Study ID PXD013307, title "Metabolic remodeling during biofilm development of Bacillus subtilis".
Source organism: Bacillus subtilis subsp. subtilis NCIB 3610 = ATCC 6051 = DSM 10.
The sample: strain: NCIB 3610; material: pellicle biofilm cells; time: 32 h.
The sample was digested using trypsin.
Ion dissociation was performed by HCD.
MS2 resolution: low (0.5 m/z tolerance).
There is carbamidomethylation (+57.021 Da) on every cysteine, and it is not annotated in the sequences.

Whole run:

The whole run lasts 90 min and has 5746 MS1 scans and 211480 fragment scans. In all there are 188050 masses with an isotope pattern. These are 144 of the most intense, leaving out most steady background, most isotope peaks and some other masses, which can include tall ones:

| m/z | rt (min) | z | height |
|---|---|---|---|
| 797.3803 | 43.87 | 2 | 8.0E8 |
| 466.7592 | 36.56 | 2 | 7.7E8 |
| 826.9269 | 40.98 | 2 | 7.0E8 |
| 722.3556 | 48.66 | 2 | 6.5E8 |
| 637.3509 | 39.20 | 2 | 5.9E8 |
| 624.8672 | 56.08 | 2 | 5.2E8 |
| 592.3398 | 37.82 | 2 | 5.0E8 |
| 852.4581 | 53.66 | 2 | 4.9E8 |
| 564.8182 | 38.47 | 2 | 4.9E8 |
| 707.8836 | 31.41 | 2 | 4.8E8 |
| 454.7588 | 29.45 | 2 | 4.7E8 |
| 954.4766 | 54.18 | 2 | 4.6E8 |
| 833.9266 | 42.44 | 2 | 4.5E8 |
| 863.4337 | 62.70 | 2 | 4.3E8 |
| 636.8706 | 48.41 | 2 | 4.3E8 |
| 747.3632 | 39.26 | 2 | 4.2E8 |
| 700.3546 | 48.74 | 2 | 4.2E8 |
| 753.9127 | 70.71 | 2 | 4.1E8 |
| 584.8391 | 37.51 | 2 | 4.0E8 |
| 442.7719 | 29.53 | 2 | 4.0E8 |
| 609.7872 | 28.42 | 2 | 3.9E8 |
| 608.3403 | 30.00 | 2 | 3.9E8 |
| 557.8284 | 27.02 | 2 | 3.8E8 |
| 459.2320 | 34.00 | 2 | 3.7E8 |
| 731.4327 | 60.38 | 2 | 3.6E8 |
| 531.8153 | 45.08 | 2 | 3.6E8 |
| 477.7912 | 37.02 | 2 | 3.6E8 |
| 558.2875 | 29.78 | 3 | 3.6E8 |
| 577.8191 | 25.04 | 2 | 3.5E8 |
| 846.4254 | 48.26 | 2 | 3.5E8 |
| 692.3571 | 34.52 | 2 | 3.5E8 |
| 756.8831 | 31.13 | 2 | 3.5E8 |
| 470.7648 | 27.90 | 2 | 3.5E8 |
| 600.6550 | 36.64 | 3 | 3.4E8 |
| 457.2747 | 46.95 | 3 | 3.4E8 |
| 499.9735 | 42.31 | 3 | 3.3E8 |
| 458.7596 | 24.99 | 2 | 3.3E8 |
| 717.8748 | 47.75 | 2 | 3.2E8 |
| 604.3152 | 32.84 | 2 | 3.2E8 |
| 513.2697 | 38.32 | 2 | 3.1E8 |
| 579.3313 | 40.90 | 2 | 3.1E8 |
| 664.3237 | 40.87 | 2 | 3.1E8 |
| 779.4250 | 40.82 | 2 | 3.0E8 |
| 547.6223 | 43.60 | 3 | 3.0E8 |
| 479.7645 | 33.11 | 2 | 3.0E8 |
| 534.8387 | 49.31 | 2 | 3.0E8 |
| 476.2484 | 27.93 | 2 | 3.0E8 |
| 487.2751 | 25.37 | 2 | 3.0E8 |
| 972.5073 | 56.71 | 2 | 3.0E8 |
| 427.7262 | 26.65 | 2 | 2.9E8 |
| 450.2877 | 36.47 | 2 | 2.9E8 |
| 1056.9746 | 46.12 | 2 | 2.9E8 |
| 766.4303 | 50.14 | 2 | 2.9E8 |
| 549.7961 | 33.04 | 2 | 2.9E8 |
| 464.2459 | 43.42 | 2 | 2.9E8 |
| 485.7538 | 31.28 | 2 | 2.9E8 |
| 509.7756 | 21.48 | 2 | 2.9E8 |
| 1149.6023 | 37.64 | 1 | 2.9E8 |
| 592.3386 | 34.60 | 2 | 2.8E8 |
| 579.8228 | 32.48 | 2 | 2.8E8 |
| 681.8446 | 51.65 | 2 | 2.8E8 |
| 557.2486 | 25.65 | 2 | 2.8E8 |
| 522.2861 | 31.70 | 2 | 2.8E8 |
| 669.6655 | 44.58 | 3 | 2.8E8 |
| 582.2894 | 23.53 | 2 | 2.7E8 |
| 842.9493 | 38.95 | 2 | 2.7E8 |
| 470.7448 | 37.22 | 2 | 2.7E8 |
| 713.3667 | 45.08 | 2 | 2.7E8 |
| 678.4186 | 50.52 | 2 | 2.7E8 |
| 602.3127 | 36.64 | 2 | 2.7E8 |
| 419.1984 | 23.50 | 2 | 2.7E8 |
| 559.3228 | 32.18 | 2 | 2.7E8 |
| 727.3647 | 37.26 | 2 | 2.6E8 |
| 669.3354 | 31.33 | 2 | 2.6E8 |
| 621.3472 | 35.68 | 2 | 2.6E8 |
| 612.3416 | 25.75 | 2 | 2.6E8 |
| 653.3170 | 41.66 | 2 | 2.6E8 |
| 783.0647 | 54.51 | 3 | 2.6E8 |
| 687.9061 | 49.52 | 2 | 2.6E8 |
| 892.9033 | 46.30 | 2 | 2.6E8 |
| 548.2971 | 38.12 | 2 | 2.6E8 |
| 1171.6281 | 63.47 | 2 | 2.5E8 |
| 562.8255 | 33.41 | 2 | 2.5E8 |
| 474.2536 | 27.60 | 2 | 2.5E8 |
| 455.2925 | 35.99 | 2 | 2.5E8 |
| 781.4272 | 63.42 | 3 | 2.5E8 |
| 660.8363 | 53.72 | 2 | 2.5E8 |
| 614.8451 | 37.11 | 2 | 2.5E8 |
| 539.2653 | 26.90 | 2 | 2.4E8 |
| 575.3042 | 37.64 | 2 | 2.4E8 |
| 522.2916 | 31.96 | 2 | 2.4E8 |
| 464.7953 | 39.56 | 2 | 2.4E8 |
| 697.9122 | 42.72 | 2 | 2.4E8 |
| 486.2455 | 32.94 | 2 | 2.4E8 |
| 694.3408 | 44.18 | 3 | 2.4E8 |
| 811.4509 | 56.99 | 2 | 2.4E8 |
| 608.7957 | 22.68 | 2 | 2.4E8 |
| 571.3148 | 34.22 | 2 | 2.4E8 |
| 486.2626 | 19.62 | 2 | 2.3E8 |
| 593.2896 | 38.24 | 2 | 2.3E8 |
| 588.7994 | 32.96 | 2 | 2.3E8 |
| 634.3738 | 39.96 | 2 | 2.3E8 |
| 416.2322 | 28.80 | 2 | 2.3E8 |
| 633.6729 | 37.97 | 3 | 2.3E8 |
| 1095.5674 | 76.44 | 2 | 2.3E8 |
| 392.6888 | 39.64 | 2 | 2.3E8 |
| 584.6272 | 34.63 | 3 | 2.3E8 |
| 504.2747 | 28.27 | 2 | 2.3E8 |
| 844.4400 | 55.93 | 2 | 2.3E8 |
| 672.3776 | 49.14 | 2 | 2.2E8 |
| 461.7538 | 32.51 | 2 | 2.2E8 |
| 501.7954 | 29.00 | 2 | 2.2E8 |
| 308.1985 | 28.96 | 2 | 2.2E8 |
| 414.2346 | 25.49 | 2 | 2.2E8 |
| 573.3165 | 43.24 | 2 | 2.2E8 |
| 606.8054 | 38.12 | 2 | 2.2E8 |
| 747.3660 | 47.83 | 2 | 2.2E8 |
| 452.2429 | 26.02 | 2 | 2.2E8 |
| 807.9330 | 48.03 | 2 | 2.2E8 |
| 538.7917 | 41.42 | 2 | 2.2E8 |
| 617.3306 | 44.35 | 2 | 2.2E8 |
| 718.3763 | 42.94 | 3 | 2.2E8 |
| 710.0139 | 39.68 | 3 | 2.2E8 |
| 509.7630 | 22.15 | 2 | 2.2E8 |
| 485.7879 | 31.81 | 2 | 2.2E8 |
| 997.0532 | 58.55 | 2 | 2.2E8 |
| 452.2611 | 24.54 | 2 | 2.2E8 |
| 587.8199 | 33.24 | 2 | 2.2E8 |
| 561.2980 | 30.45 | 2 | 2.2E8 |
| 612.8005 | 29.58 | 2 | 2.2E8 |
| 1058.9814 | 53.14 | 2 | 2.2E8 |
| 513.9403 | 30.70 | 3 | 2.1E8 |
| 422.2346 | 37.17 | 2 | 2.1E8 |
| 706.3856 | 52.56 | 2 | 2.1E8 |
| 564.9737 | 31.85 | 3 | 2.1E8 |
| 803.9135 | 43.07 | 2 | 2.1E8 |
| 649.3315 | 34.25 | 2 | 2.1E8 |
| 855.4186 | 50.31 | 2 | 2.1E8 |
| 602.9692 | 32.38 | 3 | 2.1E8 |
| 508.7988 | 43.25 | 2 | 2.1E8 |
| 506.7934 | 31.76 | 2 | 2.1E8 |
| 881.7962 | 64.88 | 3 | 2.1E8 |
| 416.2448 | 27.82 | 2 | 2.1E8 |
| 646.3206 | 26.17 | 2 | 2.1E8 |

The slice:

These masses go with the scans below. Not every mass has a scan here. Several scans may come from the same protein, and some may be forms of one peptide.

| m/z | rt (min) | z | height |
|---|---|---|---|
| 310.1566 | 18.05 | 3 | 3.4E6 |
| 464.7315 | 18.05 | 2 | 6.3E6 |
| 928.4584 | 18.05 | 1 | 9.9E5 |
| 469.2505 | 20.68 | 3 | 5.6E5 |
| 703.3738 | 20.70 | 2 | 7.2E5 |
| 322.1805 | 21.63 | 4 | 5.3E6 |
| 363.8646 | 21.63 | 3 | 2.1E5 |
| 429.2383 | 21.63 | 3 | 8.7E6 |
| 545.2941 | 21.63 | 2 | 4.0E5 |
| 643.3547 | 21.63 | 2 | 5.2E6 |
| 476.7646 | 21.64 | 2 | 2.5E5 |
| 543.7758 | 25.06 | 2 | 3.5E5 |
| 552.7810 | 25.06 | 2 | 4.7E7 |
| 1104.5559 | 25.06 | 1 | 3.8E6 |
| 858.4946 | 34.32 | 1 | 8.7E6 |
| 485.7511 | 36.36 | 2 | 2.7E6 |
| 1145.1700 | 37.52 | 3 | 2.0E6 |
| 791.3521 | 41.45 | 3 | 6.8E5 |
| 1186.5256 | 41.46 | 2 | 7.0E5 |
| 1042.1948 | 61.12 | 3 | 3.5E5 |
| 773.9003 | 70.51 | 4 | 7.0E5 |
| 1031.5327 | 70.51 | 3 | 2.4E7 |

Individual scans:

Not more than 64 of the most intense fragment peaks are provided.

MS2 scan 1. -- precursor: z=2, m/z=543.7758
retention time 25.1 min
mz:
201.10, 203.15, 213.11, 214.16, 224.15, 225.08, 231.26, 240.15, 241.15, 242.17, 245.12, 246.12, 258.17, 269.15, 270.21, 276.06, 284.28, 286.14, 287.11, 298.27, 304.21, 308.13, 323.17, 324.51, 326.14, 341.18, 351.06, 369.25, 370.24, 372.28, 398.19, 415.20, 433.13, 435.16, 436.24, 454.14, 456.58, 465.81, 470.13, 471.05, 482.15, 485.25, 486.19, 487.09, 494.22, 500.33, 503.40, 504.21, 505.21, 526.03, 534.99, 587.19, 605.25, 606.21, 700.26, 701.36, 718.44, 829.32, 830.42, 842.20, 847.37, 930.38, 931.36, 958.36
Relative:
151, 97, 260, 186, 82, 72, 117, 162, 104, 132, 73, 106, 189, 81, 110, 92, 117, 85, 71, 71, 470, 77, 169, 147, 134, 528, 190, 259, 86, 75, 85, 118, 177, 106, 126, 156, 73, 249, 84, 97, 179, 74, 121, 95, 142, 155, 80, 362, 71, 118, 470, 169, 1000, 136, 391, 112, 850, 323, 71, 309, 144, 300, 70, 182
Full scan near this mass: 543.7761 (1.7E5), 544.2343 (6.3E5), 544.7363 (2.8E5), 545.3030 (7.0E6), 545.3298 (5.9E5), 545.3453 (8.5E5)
Suggested sequence: GVT(-h2o)ELTAEER (favoured) / GVTE(-h2o)LTAEER (outside chance)
The fragments leave the site open.
Matched peaks (first sequence): b3 at 240.15; y2-H2O at 286.14; y2 at 304.21; a4 at 341.18; b4-H2O at 351.06; b4 at 369.25; b4 M+1 at 370.24; y3-H2O or y7-H2O++ at 415.20; y3 at 433.13; y8++ at 465.81; b5 at 482.15; y4-H2O at 486.19; y4 at 504.21; y4 M+1 at 505.21; precursor-H2O++ at 534.99; y5 at 605.25; y5 M+1 at 606.21; y6 at 718.44; y7 at 847.37; y8 at 930.38; y8 M+1 at 931.36

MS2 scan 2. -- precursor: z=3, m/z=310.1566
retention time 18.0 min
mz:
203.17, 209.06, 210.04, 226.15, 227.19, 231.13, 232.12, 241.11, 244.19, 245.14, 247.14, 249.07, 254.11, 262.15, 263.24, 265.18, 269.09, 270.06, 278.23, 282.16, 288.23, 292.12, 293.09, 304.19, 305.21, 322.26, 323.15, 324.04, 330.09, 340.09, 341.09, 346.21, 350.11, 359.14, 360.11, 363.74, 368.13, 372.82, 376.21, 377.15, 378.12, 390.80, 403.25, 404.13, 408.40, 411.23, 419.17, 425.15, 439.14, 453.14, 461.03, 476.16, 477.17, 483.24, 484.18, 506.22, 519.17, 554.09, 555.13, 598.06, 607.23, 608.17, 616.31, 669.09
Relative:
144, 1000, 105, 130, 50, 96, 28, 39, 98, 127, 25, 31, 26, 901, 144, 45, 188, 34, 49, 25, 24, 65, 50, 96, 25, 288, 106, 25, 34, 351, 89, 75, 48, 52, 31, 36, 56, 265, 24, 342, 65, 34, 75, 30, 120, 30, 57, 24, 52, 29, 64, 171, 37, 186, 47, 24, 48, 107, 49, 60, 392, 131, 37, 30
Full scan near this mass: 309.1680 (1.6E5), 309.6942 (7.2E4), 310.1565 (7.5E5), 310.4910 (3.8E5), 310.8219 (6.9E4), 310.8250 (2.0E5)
Suggested sequence: LAHMVDDK (secure)
Matched peaks: y2-H2O at 244.19; y2-NH3 at 245.14; y2 at 262.15; b3 at 322.26; y3-H2O at 359.14; y6++ at 372.82; y3 at 377.15; y3 M+1 at 378.12; y7++ at 408.40; b4 at 453.14; y4 at 476.16; y4 M+1 at 477.17; y5 at 607.23; y5 M+1 at 608.17

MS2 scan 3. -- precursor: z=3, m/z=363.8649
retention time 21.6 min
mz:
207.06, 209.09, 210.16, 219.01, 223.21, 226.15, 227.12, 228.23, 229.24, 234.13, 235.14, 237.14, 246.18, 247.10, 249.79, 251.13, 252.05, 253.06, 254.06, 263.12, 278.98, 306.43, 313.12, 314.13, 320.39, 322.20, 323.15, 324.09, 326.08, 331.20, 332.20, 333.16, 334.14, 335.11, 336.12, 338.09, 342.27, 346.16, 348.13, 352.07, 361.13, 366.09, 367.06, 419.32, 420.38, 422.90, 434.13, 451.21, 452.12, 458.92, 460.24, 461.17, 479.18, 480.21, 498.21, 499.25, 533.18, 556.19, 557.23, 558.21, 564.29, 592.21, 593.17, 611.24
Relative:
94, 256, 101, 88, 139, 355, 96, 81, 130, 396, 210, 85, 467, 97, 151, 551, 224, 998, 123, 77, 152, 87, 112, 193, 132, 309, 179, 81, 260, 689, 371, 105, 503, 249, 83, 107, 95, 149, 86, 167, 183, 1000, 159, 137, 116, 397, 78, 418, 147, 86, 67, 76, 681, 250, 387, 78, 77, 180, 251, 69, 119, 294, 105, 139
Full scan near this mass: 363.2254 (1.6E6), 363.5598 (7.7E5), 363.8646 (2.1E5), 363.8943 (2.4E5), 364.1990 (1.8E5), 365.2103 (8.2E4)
Suggested sequence: HGGGGIIHDVK (secure)
Matched peaks: y2 at 246.18; y3 at 361.13; b5 at 366.09; b5 M+1 at 367.06; b9++ at 422.90; b6-H2O at 461.17; b6 at 479.18; y4 at 498.21; y4 M+1 at 499.25; b7 at 592.21; b7 M+1 at 593.17; y5 at 611.24

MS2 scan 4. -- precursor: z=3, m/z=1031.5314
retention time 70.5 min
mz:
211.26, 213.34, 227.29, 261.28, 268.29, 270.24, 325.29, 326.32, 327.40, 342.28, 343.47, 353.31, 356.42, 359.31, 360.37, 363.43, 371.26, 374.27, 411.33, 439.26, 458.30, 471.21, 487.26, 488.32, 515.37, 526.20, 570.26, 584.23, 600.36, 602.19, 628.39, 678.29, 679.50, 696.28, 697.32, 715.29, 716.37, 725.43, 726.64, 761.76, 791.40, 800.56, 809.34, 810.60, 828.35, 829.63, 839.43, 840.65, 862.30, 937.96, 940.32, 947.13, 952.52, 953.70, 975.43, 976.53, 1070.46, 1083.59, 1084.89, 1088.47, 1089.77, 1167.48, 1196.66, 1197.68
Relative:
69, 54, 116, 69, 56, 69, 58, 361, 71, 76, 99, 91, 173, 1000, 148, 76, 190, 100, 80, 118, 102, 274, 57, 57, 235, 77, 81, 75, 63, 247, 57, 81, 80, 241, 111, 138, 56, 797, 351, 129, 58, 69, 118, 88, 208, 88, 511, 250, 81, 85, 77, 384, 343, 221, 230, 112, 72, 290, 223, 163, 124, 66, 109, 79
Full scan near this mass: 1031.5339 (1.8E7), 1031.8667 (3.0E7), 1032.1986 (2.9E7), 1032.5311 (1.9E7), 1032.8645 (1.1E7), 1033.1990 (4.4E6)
Suggested sequence: ILPEEDMPYLPDGTPIDIMLNPLGVPSR (secure)
Matched peaks: b2 or b4++ at 227.29; y3 at 359.31; y3 M+1 at 360.37; y7++ at 363.43; y4 at 458.30; y5 at 515.37; y6 at 628.39; y7 at 725.43; y14++ at 761.76; b7 at 828.35; y8 at 839.43; y9 at 952.52; y9 M+1 at 953.70; b9-H2O at 1070.46; y10 at 1083.59; y20++ at 1084.89; b9 at 1088.47; y11 at 1196.66; y11 M+1 at 1197.68

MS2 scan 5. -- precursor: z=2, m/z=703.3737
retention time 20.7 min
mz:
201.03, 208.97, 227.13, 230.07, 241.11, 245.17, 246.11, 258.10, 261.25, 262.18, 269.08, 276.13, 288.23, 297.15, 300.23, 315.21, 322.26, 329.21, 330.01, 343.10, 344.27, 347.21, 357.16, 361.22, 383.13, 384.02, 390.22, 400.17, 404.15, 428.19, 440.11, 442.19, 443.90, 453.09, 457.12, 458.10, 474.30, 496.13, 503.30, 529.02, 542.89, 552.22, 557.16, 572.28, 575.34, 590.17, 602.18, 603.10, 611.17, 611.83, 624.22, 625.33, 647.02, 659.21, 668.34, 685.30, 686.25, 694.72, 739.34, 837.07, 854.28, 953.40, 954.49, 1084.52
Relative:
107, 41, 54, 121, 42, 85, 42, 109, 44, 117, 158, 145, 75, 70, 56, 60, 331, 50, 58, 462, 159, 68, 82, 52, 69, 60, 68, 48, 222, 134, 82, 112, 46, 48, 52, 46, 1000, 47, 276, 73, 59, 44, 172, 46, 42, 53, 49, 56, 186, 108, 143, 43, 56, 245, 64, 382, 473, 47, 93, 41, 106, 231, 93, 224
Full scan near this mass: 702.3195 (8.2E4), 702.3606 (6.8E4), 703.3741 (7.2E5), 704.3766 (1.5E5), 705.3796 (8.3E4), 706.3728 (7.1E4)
Relative to scan 2, the neutral mass is about 477.28 Da heavier. Shared peaks include scan 2's b3 and b4. Moved by the same mass, divided by the ion's charge: scan 2's y2 to 739.34 (y6 here), y3 to 854.28 (y7 here), y4 to 953.40 (y8 here), y5 to 1084.52 (y9 here), y6++ to 611.17 (y10++ here).
Suggested sequence: LAHMVDDKLHAR (secure)
Matched peaks: b3 at 322.26; y3 at 383.13; b4 at 453.09; y4 at 496.13; y9++ at 542.89; b5 at 552.22; y10++ at 611.17; y5 at 624.22; y5 M+1 at 625.33; y6 at 739.34; y7 at 854.28; y8 at 953.40; y8 M+1 at 954.49; y9 at 1084.52

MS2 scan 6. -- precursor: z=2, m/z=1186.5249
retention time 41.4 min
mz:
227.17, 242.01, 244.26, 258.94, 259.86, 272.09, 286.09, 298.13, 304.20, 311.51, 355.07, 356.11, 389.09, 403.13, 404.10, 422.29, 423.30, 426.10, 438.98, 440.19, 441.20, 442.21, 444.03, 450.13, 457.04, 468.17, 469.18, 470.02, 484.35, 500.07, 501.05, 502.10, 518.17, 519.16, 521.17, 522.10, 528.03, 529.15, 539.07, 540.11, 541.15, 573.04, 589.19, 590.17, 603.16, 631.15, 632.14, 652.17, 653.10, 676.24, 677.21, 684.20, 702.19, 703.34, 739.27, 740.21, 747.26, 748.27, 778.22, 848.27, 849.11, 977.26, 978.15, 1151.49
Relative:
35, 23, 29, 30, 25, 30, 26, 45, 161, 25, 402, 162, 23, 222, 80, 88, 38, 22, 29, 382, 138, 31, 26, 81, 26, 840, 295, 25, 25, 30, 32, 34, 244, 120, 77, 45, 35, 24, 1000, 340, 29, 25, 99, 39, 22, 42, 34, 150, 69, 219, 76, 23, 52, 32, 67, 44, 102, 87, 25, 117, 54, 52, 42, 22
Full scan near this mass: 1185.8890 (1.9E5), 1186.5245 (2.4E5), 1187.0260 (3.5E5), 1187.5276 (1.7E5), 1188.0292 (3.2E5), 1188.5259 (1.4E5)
Suggested sequence: (pyro)-QADGLALSGDEEPEETASADVER (secure)
Matched peaks: y2-H2O at 286.09; b3 at 298.13; y2 at 304.20; b4 at 355.07; y3 at 403.13; y3 M+1 at 404.10; a5 at 440.19; b5-H2O at 450.13; b5 at 468.17; b5 M+1 at 469.18; y4-H2O at 500.07; y4-NH3 at 501.05; y4 at 518.17; b6-H2O at 521.17; b6 at 539.07; b6 M+1 at 540.11; y5 at 589.19; y5 M+1 at 590.17; b7 at 652.17; b7 M+1 at 653.10; y6 at 676.24; y6 M+1 at 677.21; b8 at 739.27; y7 at 747.26; b9-H2O at 778.22; y8 at 848.27; y8 M+1 at 849.11; y9 at 977.26; b12-H2O at 1151.49

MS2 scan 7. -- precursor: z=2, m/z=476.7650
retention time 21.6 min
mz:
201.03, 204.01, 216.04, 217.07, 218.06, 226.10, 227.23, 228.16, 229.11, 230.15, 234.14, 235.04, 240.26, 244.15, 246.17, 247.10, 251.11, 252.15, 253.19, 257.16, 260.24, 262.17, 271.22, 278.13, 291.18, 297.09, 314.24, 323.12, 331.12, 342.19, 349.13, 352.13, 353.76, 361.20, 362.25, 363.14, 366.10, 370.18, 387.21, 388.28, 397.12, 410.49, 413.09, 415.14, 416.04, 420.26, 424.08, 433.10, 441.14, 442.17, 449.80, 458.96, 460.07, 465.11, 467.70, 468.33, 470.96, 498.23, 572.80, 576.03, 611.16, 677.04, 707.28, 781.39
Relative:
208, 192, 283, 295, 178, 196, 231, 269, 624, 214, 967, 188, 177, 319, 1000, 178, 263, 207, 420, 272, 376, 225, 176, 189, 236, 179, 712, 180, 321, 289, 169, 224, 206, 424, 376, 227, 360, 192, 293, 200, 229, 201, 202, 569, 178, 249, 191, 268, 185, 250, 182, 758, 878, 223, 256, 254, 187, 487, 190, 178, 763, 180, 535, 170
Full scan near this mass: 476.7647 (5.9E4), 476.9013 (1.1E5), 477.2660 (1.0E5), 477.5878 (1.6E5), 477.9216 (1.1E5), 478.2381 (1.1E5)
Relative to scan 3, this peptide measures about 137.06 Da lighter. The two peak together, so the shorter may have broken off the longer in the ion source. Recurring here: that scan's y2, y3, y4 and y5. Shifted by that mass: that scan's b5 to 229.11 (b4 here), b6 to 342.19 (b5 here).
Suggested sequence: GGGGIIHDVK (secure)
Matched peaks: y2-H2O at 228.16; b4 at 229.11; y2 at 246.17; b5 at 342.19; y3 at 361.20; precursor-H2O++ at 467.70; y4 at 498.23; y5 at 611.16; b8 at 707.28; y7 at 781.39

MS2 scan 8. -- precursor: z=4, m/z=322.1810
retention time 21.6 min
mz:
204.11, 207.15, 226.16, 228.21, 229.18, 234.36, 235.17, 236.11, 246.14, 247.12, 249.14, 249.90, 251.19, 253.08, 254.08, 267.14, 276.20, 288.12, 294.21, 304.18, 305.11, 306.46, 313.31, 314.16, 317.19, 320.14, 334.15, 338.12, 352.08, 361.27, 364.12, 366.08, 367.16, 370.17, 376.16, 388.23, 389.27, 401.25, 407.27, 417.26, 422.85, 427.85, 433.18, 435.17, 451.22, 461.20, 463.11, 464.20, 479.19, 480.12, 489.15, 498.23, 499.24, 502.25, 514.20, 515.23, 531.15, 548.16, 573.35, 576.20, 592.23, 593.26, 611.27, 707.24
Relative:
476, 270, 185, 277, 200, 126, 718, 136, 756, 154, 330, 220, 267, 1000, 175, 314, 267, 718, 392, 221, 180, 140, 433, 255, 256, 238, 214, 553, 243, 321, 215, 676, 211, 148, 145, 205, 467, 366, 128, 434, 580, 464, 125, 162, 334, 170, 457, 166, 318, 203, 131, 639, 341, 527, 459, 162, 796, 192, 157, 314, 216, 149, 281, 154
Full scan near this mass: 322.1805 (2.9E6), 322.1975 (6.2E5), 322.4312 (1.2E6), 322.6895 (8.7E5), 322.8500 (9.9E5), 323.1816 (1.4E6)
Against scan 3, the neutral mass is about 196.12 Da heavier. The two peak together, so the shorter may have broken off the longer in the ion source. Shared peaks include that scan's y2, y3, y4 and y5.
Suggested sequence: VPHGGGGIIHDVK (secure)
Matched peaks: y2 at 246.14; b6++ at 253.08; b3 at 334.15; b8++ at 338.12; y3 at 361.27; b10++ at 463.11; y4 at 498.23; y5 at 611.27

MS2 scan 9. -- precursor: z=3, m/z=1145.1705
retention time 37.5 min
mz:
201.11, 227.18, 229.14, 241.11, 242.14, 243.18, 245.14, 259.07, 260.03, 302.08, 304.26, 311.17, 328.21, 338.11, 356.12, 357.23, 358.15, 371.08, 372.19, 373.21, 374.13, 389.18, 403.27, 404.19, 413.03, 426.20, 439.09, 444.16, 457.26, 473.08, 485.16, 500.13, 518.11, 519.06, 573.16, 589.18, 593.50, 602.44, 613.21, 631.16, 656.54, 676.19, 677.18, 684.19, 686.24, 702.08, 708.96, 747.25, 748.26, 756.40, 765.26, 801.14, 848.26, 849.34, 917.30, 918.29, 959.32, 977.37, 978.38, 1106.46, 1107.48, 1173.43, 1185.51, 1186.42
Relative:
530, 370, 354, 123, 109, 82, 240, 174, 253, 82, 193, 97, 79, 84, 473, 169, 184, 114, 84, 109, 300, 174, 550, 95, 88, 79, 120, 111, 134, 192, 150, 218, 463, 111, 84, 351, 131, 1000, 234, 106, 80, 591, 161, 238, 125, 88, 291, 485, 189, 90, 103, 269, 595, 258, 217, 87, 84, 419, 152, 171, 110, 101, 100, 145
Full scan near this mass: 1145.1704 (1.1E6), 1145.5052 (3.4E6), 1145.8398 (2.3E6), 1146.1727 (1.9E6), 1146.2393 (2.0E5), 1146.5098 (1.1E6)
Against scan 6, this peptide measures about 1061.45 Da heavier. The peaks in common include scan 6's y2, y3, y4, y5, y6, y7, y8 and y9.
Suggested sequence: DLEDEEDAKQADGLALSGDEEPEETASADVER (secure)
Matched peaks: a2 at 201.11; b2 at 229.14; y2 at 304.26; b3 at 358.15; y7++ at 374.13; y3 at 403.27; y3 M+1 at 404.19; b4 at 473.08; y4-H2O at 500.13; y4 at 518.11; y4 M+1 at 519.06; y5 at 589.18; y11++ or b5 at 602.44; y6 at 676.19; y6 M+1 at 677.18; b13++ at 708.96; y7 at 747.25; y7 M+1 at 748.26; b14++ at 765.26; y8 at 848.26; y8 M+1 at 849.34; b8 or y17++ at 917.30; y9-H2O at 959.32; y9 at 977.37; y9 M+1 at 978.38; y10 at 1106.46; y10 M+1 at 1107.48; b10 at 1173.43; y11-H2O at 1185.51

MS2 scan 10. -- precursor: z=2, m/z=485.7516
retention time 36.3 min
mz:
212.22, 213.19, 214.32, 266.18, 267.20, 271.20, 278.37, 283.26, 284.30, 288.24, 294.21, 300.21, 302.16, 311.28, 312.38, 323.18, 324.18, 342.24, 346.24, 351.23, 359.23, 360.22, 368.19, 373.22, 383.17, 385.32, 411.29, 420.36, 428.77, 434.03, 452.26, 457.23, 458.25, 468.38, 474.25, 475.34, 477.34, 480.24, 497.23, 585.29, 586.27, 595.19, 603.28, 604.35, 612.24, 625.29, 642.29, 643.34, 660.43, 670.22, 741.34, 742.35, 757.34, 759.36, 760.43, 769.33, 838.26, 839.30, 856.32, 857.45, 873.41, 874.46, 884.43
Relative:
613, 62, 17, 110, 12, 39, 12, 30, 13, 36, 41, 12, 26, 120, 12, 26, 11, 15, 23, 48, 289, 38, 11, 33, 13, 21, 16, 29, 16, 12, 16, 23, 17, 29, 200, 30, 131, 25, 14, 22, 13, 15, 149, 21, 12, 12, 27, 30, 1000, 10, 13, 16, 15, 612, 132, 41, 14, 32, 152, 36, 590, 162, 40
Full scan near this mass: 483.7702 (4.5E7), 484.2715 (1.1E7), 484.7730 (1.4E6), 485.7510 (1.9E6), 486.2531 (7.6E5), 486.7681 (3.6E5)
Suggested sequence: PNVGEDALR (secure)
Matched peaks: b2 at 212.22; y2-NH3 at 271.20; a3 at 283.26; y2 at 288.24; b3-NH3 at 294.21; y5++ at 302.16; b3 at 311.28; b4-NH3 at 351.23; y3 at 359.23; y3 M+1 at 360.22; y4-NH3 at 457.23; y4 at 474.25; y4 M+1 at 475.34; b5-NH3 at 480.24; y5-H2O at 585.29; y5 at 603.28; y5 M+1 at 604.35; y6-H2O at 642.29; y6-NH3 at 643.34; y6 at 660.43; y7 at 759.36; y7 M+1 at 760.43; y8-NH3 at 856.32; y8-NH3 M+1 at 857.45; y8 at 873.41; y8 M+1 at 874.46

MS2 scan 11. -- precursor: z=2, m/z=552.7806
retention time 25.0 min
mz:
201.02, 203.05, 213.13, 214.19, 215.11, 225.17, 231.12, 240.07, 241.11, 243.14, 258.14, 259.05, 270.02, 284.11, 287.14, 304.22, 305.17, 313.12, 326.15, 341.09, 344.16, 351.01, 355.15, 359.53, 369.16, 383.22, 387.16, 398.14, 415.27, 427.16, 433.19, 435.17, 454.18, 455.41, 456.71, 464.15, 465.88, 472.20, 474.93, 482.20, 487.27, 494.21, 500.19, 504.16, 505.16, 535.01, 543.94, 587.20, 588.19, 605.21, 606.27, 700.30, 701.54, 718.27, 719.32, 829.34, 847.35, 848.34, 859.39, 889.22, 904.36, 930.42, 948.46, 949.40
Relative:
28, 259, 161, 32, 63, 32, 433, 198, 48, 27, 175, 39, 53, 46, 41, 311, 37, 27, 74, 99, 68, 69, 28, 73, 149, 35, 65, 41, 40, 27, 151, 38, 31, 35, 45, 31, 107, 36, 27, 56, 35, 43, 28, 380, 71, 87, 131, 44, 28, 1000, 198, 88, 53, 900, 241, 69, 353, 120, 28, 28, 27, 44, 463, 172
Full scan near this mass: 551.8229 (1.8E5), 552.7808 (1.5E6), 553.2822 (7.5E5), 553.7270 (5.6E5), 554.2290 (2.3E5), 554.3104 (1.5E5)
Suggested sequence: GVTELTAEER (secure)
Matched peaks: b3-H2O at 240.07; b3 at 258.14; y2-NH3 at 287.14; y2 at 304.22; b4-H2O at 369.16; b4 at 387.16; y3 at 433.19; y8-H2O++ at 465.88; a5 at 472.20; b5-H2O at 482.20; y4-NH3 at 487.27; b5 at 500.19; y4 at 504.16; y4 M+1 at 505.16; precursor-H2O++ at 543.94; y5-H2O at 587.20; y5 at 605.21; y5 M+1 at 606.27; y6-H2O at 700.30; y6 at 718.27; y6 M+1 at 719.32; y7-H2O at 829.34; y7 at 847.35; y7 M+1 at 848.34; y8 at 948.46; y8 M+1 at 949.40

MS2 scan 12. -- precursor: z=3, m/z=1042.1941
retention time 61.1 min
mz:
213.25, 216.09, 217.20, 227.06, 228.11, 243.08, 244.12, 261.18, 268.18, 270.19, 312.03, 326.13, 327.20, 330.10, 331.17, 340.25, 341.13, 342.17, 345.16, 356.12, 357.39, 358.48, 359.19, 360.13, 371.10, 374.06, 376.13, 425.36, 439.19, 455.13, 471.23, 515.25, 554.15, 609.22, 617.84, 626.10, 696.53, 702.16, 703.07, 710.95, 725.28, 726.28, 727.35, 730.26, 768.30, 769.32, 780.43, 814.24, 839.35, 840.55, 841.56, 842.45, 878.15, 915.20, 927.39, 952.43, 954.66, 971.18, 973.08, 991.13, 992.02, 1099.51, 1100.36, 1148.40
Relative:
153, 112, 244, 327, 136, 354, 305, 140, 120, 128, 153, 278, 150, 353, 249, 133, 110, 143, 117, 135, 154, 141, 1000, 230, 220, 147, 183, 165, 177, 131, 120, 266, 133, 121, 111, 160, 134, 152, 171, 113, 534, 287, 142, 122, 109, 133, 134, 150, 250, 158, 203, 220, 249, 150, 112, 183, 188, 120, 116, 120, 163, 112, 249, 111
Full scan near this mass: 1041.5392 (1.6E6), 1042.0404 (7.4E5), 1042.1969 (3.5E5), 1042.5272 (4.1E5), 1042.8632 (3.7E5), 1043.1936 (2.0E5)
Relative to scan 4, this peptide measures about 31.99 Da heavier. Recurring here: scan 4's y3, y5, y7, y8 and y9.
Suggested sequence: ILPEEDM(ox)PYLPDGTPIDIM(ox)LNPLGVPSR (probable)
Matched peaks: b2 at 227.06; y3 at 359.19; y3 M+1 at 360.13; y5 at 515.25; y7 at 725.28; y7 M+1 at 726.28; y14++ at 769.32; y8 at 839.35; y8 M+1 at 840.55; y9 at 952.43; y18++ at 954.66; y10 at 1099.51

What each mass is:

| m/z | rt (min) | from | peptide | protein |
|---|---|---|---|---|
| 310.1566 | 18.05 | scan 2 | LAHMVDDK | rpoB |
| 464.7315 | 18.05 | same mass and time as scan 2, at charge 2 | LAHMVDDK | rpoB |
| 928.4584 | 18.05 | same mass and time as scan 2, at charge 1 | LAHMVDDK | rpoB |
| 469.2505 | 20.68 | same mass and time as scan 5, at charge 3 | LAHMVDDKLHAR | rpoB |
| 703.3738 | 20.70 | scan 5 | LAHMVDDKLHAR | rpoB |
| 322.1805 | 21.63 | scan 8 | VPHGGGGIIHDVK | rpoB |
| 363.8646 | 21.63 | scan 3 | HGGGGIIHDVK | rpoB |
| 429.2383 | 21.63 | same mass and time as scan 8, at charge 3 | VPHGGGGIIHDVK | rpoB |
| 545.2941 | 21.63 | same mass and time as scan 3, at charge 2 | HGGGGIIHDVK | rpoB |
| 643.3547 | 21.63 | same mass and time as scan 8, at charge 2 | VPHGGGGIIHDVK | rpoB |
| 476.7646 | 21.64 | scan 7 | GGGGIIHDVK | rpoB |
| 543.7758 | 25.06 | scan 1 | GVT(-h2o)ELTAEER (site uncertain) | rpoB |
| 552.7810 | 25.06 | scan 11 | GVTELTAEER | rpoB |
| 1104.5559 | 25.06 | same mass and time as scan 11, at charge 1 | GVTELTAEER | rpoB |
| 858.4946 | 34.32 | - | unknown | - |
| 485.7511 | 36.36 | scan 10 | PNVGEDALR | rpoB |
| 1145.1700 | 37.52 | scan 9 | DLEDEEDAKQADGLALSGDEEPEETASADVER | rpoB |
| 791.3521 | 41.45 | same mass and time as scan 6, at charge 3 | (pyro)-QADGLALSGDEEPEETASADVER | rpoB |
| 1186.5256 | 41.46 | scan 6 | (pyro)-QADGLALSGDEEPEETASADVER | rpoB |
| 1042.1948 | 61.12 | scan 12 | ILPEEDM(ox)PYLPDGTPIDIM(ox)LNPLGVPSR | rpoB |
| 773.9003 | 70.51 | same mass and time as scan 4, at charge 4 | ILPEEDMPYLPDGTPIDIMLNPLGVPSR | rpoB |
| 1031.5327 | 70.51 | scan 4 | ILPEEDMPYLPDGTPIDIMLNPLGVPSR | rpoB |

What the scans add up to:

- Scans 1, 2, 3, 4, 5, 6, 7, 8, 9, 10, 11 and 12: 10 peptides of DNA-directed RNA polymerase subunit beta (rpoB, P37870). These scans cover residues 814-822, 850-859, 879-891, 938-965, 1040-1051 and 1156-1187 of its 1193 residues.